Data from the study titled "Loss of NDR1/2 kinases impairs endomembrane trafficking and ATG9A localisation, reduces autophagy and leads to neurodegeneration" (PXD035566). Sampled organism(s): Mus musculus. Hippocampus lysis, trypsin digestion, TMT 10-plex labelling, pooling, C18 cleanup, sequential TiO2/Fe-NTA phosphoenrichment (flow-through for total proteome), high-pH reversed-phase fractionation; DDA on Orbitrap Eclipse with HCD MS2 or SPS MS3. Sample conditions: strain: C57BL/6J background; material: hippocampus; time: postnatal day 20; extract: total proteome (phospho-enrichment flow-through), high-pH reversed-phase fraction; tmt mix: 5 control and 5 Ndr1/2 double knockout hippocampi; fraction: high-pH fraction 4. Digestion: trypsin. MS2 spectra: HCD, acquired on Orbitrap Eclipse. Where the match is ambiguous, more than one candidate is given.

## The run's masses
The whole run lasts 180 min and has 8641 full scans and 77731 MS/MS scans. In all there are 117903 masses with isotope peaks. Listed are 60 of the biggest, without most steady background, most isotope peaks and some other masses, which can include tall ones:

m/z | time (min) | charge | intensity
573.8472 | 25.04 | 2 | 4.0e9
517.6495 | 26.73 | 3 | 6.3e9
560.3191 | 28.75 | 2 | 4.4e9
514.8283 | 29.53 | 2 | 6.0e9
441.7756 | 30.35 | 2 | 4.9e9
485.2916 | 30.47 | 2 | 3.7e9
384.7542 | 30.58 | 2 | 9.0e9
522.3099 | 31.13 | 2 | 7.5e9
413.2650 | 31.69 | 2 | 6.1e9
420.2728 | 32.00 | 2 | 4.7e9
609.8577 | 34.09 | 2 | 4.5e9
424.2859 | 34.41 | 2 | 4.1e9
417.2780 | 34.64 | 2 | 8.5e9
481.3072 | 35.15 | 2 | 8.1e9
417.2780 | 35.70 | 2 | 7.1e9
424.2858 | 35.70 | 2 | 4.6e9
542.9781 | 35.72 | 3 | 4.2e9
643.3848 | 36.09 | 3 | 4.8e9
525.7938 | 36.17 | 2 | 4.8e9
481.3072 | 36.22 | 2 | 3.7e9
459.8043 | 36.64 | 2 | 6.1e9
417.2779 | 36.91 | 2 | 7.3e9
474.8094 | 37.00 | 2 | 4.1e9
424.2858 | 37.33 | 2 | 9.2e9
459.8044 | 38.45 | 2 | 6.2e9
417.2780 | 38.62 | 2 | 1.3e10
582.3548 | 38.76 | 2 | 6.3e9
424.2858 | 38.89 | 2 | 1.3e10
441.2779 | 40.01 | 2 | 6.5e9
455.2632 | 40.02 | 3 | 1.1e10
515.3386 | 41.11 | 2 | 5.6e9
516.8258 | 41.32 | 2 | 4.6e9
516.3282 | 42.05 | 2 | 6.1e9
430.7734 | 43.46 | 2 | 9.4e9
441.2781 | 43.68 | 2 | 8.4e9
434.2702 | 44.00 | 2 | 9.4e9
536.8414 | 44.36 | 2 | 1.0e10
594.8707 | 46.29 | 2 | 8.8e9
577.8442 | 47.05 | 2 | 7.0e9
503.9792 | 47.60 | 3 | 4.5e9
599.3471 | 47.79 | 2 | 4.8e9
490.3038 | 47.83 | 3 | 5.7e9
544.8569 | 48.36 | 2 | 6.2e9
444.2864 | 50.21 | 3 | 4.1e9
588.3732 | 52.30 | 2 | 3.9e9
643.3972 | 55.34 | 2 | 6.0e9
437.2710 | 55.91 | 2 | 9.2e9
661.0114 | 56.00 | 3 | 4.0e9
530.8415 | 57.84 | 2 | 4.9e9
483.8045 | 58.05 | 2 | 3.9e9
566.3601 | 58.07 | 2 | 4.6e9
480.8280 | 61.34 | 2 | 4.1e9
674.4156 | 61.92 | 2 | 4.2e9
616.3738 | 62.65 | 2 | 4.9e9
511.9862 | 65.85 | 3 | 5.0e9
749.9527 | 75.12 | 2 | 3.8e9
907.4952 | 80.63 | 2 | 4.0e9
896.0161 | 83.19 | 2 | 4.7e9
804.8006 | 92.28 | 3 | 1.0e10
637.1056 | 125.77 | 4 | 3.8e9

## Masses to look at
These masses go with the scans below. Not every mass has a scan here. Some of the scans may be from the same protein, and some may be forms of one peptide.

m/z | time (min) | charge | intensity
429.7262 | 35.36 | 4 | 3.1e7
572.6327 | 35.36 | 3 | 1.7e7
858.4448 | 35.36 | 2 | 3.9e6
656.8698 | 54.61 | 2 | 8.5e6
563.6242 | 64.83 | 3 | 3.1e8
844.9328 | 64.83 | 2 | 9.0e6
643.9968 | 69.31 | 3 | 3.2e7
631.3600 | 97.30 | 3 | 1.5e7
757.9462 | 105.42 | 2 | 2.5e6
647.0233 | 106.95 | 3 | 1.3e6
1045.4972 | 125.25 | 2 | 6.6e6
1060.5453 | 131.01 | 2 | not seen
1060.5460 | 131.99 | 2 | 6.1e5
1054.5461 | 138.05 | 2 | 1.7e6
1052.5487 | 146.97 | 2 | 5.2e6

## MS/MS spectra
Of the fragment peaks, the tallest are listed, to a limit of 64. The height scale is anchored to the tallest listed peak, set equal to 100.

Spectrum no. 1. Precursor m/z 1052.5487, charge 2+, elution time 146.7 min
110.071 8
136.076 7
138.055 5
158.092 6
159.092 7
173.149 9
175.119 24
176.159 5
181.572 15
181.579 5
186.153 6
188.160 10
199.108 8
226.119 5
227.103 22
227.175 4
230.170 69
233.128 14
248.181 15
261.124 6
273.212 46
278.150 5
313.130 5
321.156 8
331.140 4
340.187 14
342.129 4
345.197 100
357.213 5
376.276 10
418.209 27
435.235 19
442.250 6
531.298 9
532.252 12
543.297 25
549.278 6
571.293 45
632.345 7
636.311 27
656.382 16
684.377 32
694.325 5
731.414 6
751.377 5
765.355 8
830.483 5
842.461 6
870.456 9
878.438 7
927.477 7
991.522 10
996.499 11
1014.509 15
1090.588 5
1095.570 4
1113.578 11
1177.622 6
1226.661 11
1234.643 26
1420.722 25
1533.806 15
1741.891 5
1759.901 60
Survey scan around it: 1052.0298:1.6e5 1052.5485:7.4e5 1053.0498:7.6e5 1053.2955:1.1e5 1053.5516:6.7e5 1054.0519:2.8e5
Identified fragments:
136.076,Y immonium
158.092,y1-NH3
159.092,W immonium
175.119,y1
199.108,PE-CO internal
227.103,PE internal
227.175,LL internal
230.170,intact tag
233.128,PY-CO internal
261.124,PY internal
313.130,WGS-H2O internal
321.156,y2-NH3
331.140,WGS internal
340.187,PEL internal
345.197,b1
357.213,GSVL internal
418.209,y3-NH3
435.235,y3
442.250,b2
532.252,y4-NH3
543.297,a3
549.278,y4
571.293,b3
636.311,y5
656.382,a4
684.377,b4
765.355,y6
842.461,a5
870.456,b5
878.438,y7
927.477,b6
991.522,y8
996.499,b7-H2O
1014.509,b7
1090.588,y9
1095.570,b8-H2O
1113.578,b8
1177.622,y10
1226.661,b9
1234.643,y11
1420.722,y12
1533.806,y13
1741.891,y15-H2O
1759.901,y15
Peptide call: [+229.1629]-DPELWGSVLLESNPYR
Reliability: 99%
Next best: none

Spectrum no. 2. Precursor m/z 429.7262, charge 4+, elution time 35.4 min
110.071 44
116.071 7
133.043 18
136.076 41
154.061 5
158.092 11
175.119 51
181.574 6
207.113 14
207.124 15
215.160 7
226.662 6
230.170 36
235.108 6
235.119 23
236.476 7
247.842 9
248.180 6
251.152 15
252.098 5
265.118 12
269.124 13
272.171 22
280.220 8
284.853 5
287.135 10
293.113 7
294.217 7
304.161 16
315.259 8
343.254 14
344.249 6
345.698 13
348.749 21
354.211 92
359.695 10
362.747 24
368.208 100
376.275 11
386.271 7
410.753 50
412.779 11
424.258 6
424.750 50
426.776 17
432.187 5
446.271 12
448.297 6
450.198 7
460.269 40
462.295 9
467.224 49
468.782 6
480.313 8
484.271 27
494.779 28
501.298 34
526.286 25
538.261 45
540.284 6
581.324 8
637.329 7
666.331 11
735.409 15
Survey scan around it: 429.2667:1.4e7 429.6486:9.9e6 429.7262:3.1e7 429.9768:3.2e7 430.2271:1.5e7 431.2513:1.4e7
Identified fragments:
110.071,H immonium
133.043,C(cam) immonium
136.076,Y immonium
158.092,y1-NH3
175.119,y1
207.113,AY-CO internal
207.124,PH-CO internal
230.170,intact tag
235.108,AY internal
235.119,PH internal
251.152,b2^2
265.118,YE-CO internal
287.135,y2-NH3
293.113,YE internal
304.161,y2
359.695,b4-NH3^2
368.208,b4^2
386.271,b1
424.750,b5^2
450.198,y3-NH3
460.269,b6^2
467.224,y3
484.271,b2-NH3
501.298,b2
538.261,y4
540.284,b7^2
581.324,b3-NH3
637.329,y5
735.409,b4
Peptide call: [+229.1629]-RDPHLAC[+57.0215]VAYER
Reliability: 99%
Next best: none

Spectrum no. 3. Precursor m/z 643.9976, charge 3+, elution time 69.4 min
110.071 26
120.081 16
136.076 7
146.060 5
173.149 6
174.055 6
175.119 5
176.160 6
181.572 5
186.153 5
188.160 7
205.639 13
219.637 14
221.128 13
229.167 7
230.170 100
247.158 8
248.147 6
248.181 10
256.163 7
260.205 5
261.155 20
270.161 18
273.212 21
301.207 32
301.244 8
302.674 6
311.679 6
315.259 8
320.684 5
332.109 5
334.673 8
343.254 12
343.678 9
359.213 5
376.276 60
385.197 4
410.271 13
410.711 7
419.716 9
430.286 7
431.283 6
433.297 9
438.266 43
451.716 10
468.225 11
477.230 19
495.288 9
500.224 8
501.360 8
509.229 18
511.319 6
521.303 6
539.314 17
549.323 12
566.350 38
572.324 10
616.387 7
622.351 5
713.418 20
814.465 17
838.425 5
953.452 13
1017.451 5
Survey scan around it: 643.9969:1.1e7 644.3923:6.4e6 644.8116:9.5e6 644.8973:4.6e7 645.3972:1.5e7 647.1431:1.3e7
Identified fragments:
110.071,H immonium
120.081,F immonium
219.637,b2^2
230.170,intact tag
261.155,b3-H2O^2
270.161,b3^2
273.212,a1
301.207,b1
332.109,TDD internal
334.673,b4-H2O^2
343.678,b4^2
376.276,y1
385.197,b5-H2O^2
410.271,a2
438.266,b2
451.716,b6^2
500.224,b7-H2O^2
509.229,b7^2
511.319,a3
521.303,b3-H2O
539.314,b3
549.323,y2-NH3
566.350,y2
622.351,b4-CH4SO
713.418,y3
814.465,y4
838.425,b6-CH4SO
953.452,b7-CH4SO
1017.451,b7
Peptide call: [+229.1629]-AHTM[+15.9949]TDDVTFW[+3.9949]K[+229.1629]
Reliability: 90%
Next best: none

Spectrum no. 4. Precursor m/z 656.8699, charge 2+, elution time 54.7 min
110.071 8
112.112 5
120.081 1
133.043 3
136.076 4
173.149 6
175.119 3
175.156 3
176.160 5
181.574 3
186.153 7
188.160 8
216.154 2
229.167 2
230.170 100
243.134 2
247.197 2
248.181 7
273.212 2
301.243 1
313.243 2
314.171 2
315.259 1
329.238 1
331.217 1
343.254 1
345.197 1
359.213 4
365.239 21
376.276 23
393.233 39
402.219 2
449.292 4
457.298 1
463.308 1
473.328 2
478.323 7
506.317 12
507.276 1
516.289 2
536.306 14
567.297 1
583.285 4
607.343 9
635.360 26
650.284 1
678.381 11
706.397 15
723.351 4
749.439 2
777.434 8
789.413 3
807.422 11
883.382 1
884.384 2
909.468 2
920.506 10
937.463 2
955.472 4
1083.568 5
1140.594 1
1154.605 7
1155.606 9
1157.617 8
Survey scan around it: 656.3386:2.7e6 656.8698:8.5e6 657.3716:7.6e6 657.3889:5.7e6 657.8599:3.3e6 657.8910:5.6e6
Identified fragments:
133.043,C(cam) immonium
136.076,Y immonium
230.170,intact tag
243.134,IQ[+0.9840] internal
314.171,IQ[+0.9840]A internal
365.239,a1
376.276,y1
393.233,b1
478.323,a2
506.317,b2
536.306,y2
607.343,y3
635.360,b3
678.381,y4
706.397,b4
749.439,a5
777.434,b5
807.422,y5
909.468,a6
920.506,y6
937.463,b6
Peptide call: [+229.1629]-YIQ[+0.9840]AAC[+57.0215]K[+229.1629]
Reliability: 99%
Next best: none

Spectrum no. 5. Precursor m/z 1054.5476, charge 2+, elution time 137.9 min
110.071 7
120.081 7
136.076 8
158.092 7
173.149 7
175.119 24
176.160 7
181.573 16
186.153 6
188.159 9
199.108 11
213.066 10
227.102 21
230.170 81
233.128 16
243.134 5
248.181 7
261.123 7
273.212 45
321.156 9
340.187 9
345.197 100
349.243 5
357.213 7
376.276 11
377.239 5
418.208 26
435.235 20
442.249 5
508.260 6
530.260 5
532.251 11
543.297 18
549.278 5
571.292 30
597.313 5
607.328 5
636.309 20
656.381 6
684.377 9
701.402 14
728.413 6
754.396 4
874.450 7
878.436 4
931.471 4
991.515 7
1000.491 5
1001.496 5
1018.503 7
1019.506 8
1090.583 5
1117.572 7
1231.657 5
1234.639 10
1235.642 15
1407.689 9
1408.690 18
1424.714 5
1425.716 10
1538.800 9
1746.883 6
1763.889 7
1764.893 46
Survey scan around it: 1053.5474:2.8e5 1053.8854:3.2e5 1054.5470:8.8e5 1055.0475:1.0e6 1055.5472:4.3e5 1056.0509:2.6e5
Compared with scan 1, the neutral mass is about 4.00 Da heavier. The peaks in common include scan 1's y1, y3, y4, y5, y7, y8, y9 and y11. Shifted by that mass: that scan's b5 to 874.450, b6 to 931.471, b7 to 1018.503, b8 to 1117.572, y12 to 1424.714.
Identified fragments:
136.076,Y immonium
158.092,y1-NH3
175.119,y1
199.108,PE-CO internal
227.102,PE internal
230.170,intact tag
233.128,PY-CO internal
243.134,EL internal
261.123,PY internal
321.156,y2-NH3
340.187,PEL internal
345.197,b1
357.213,GSVL internal
418.208,y3-NH3
435.235,y3
442.249,b2
530.260,PELW[+3.9949] internal
532.251,y4-NH3
543.297,a3
549.278,y4
571.292,b3
636.309,y5
656.381,a4
684.377,b4
874.450,b5
878.436,y7
931.471,b6
991.515,y8
1000.491,b7-H2O
1001.496,b7-H2O+i
1018.503,b7
1019.506,b7+i
1090.583,y9
1117.572,b8
1234.639,y11
1235.642,y11+i
1407.689,y12-NH3
1424.714,y12
1763.889,y15
Peptide call: [+229.1629]-DPELW[+3.9949]GSVLLESNPYR
Reliability: 90%
Next best: none

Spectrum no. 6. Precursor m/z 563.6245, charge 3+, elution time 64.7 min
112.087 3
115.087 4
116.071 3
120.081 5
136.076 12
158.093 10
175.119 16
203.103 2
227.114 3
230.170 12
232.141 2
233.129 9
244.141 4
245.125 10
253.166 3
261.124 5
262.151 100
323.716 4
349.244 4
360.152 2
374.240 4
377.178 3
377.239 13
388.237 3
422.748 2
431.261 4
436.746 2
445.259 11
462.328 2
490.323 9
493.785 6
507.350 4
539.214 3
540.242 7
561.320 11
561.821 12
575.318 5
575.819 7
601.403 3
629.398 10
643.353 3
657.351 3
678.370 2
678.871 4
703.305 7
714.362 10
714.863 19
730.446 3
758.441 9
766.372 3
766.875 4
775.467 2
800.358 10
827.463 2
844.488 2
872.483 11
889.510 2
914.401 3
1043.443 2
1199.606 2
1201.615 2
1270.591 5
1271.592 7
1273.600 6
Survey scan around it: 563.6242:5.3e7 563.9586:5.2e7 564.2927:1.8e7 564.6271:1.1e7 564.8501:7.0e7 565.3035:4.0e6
Identified fragments:
112.087,R-NH3 immonium
120.081,F immonium
136.076,Y immonium
158.093,y1-NH3
175.119,y1
230.170,intact tag
233.129,PY-CO internal
244.141,y2-H2O
245.125,y2-NH3
261.124,PY internal
262.151,y2
323.716,b3^2
349.244,a1
360.152,y3-NH3
377.178,y3
377.239,b1
388.237,b4^2
436.746,b5-NH3^2
445.259,b5^2
462.328,a2
490.323,b2
493.785,b6^2
539.214,PYYD internal
540.242,y4
575.318,b7^2
575.819,b7^2+i
629.398,b3-NH3
703.305,y5
714.362,b9^2
758.441,b4-NH3
775.467,b4
800.358,y6
872.483,b5-NH3
889.510,b5
914.401,y7
1043.443,y8
Peptide call: [+229.1629]-FLRENPYYDSR
Reliability: 99%
Next best: none

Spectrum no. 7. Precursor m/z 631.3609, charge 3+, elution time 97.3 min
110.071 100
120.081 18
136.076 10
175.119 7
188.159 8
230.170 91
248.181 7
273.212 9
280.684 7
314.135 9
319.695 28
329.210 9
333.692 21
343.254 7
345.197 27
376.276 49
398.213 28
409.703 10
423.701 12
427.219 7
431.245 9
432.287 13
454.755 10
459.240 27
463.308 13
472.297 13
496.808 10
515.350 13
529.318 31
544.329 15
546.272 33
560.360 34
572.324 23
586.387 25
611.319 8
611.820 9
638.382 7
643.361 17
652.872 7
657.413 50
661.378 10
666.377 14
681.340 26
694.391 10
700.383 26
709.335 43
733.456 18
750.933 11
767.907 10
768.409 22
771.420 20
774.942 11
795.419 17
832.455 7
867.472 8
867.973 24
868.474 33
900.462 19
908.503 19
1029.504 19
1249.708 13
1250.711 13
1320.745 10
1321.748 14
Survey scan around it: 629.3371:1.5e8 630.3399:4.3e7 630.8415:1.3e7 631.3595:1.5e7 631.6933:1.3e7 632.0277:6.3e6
Identified fragments:
120.081,F immonium
230.170,intact tag
345.197,b1
376.276,y1
431.245,a2
432.287,y5^2
459.240,b2
496.808,y6^2
515.350,y2-NH3
544.329,a3
572.324,b3
586.387,y3-NH3
643.361,b4
700.383,b5
733.456,y4-NH3
771.420,b6
900.462,b7
1029.504,b8
1249.708,y9
1250.711,y9+i
1320.745,y10
1321.748,y10+i
Peptide call: [+229.1629]-N[+0.9840]NLAGAEELFARK[+229.1629]
Reliability: 98%
Next best: none

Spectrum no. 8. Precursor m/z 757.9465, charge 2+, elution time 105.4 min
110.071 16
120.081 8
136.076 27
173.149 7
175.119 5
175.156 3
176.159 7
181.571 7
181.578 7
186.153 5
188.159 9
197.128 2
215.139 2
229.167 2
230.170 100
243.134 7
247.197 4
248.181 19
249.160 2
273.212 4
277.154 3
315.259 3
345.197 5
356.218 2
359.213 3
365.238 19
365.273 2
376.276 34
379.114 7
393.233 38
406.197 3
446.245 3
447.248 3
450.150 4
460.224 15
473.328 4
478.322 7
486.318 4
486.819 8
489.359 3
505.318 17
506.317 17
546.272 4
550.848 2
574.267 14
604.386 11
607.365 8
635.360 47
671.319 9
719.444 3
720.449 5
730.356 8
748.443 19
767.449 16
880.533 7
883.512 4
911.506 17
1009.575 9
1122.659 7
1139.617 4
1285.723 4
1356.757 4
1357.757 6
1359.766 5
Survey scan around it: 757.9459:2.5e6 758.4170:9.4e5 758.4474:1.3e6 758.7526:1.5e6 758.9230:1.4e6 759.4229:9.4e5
Identified fragments:
136.076,Y immonium
215.139,IE-CO internal
230.170,intact tag
243.134,IE internal
249.160,IY-CO internal
277.154,IY internal
356.218,IEI internal
365.238,a1
376.276,y1
393.233,b1
406.197,EIY internal
478.322,a2
505.318,y2
506.317,b2
604.386,y3
607.365,a3
635.360,b3
720.449,a4
748.443,b4
767.449,y4
880.533,y5
883.512,a5
911.506,b5
1009.575,y6
1122.659,y7
1139.617,b7
Peptide call: [+229.1629]-YIEIYVQ[+0.9840]K[+229.1629]
Reliability: 99%
Next best: none

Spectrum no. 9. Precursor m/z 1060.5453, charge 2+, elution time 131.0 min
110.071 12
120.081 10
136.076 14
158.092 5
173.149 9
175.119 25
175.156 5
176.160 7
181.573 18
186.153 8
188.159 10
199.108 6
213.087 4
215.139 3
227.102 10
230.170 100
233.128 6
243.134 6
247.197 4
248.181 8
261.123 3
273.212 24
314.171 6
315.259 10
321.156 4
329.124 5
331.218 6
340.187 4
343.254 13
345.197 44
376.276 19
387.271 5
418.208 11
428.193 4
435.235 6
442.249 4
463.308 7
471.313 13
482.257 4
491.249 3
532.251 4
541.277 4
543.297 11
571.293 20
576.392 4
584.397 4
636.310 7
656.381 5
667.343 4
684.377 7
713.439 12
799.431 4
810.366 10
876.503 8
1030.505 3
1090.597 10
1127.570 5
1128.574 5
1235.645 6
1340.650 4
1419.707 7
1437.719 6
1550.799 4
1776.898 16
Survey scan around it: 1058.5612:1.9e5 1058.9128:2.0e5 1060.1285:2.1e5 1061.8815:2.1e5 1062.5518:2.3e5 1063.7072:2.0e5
Relative to scan 1, this peptide measures about 15.99 Da heavier. The peaks in common include scan 1's b1, b2, b3, b4, y1, y3, y5 and y9. Shifted by that mass: that scan's b7 to 1030.505.
Identified fragments:
136.076,Y immonium
158.092,y1-NH3
175.119,y1
230.170,intact tag
321.156,y2-NH3
340.187,PEL internal
345.197,b1
418.208,y3-NH3
435.235,y3
442.249,b2
532.251,y4-NH3
543.297,a3
571.293,b3
636.310,y5
656.381,a4
684.377,b4
1030.505,b7
1090.597,y9
Peptide call: [+229.1629]-DPELW[+15.9949]GSVLLESNPYR
Reliability: 70%
Next best: none

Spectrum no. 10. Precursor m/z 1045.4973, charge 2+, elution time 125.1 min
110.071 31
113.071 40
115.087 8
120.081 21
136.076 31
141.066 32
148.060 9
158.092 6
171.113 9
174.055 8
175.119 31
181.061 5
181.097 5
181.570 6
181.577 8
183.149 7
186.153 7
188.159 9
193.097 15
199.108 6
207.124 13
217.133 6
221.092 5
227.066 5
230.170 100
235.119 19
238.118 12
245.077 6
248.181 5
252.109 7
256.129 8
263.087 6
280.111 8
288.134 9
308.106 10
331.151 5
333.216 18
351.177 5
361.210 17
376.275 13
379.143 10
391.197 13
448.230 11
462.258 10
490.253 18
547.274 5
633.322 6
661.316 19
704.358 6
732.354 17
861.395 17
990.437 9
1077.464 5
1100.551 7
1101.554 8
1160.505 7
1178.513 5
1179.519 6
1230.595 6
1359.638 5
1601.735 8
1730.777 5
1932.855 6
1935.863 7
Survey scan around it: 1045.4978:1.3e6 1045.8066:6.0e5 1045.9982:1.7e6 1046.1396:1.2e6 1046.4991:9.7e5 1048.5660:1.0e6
Identified fragments:
120.081,F immonium
158.092,y1-NH3
175.119,y1
230.170,intact tag
333.216,a1
361.210,b1
379.143,C[+57.0215]FA internal
462.258,a2
490.253,b2
547.274,b3
633.322,a4
661.316,b4
704.358,a5
732.354,b5
861.395,b6
990.437,b7
1077.464,b8
1100.551,y9
1101.554,y9+i
1160.505,b9-H2O
1178.513,b9
1179.519,b9+i
Peptide call: [+229.1629]-MEGNAEESTLFC[+57.0215]FAVR
Reliability: 99%
Next best: none

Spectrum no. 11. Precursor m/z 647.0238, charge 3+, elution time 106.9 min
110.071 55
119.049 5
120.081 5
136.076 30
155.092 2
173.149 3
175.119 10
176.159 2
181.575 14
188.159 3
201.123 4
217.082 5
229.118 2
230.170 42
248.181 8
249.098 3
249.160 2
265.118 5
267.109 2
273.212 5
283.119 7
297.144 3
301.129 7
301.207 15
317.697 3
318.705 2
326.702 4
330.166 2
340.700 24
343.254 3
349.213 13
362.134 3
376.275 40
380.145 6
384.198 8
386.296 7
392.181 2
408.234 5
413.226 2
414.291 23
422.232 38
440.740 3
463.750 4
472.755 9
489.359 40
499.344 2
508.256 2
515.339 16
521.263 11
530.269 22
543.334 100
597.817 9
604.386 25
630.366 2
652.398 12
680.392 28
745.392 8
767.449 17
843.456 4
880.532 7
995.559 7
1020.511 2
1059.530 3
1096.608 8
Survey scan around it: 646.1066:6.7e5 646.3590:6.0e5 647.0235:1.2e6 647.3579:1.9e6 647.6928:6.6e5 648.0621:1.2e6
Identified fragments: none
Peptide call: no confident match

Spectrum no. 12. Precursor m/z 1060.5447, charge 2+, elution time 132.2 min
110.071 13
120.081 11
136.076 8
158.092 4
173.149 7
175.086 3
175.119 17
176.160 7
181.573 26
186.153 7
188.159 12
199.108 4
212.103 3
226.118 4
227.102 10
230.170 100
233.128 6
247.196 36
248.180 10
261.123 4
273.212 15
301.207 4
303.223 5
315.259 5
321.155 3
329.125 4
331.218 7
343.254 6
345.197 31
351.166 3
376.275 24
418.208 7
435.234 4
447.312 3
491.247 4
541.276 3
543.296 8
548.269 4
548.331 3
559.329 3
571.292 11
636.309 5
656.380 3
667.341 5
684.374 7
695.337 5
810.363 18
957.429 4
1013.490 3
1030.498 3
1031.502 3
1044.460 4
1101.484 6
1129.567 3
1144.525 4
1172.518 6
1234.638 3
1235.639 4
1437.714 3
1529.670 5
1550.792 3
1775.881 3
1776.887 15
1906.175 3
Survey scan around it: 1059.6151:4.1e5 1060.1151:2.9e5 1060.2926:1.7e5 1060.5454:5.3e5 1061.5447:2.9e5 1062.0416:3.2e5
Against scan 1, this peptide measures about 15.99 Da heavier. Recurring here: scan 1's b1, b3, b4, y1, y3, y5 and y11. Shifted by that mass: that scan's b7 to 1030.498, b8 to 1129.567, y15 to 1775.881.
Identified fragments:
136.076,Y immonium
158.092,y1-NH3
175.119,y1
230.170,intact tag
321.155,y2-NH3
345.197,b1
418.208,y3-NH3
435.234,y3
543.296,a3
571.292,b3
636.309,y5
656.380,a4
684.374,b4
1030.498,b7
1031.502,b7+i
1129.567,b8
1234.638,y11
1235.639,y11+i
1775.881,y15
Peptide call: [+229.1629]-DPELW[+15.9949]GSVLLESNPYR
Reliability: 90%
Next best: none

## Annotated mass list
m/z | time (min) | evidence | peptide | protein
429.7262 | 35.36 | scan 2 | [+229.1629]-RDPHLAC[+57.0215]VAYER | Cltc
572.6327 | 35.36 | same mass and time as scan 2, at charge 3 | [+229.1629]-RDPHLAC[+57.0215]VAYER | Cltc
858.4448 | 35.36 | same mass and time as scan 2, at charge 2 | [+229.1629]-RDPHLAC[+57.0215]VAYER | Cltc
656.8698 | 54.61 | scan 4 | [+229.1629]-YIQ[+0.9840]AAC[+57.0215]K[+229.1629] | Cltc
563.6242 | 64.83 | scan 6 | [+229.1629]-FLRENPYYDSR | Cltc
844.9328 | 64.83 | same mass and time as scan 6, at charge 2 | [+229.1629]-FLRENPYYDSR | Cltc
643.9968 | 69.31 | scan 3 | [+229.1629]-AHTM[+15.9949]TDDVTFW[+3.9949]K[+229.1629] | Cltc
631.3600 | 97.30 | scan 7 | [+229.1629]-N[+0.9840]NLAGAEELFARK[+229.1629] | Cltc
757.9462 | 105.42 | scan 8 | [+229.1629]-YIEIYVQ[+0.9840]K[+229.1629] | Cltc
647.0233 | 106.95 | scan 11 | no label | -
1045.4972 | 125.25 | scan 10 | [+229.1629]-MEGNAEESTLFC[+57.0215]FAVR | Cltc
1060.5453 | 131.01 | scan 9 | [+229.1629]-DPELW[+15.9949]GSVLLESNPYR (uncertain) | Cltc, if the peptide is right
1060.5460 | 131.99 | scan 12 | [+229.1629]-DPELW[+15.9949]GSVLLESNPYR | Cltc
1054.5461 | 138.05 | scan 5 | [+229.1629]-DPELW[+3.9949]GSVLLESNPYR | Cltc
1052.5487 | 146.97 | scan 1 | [+229.1629]-DPELWGSVLLESNPYR | Cltc

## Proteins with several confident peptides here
- Scans 1, 2, 3, 4, 5, 6, 7, 8, 10 and 12: 8 peptides of Clathrin heavy chain 1 (Cltc, Q68FD5). These scans cover residues 101-112, 206-221, 355-367, 731-737, 799-806, 893-903, 912-923 and 952-967 of its 1675 residues. Scan 9 may belong here too.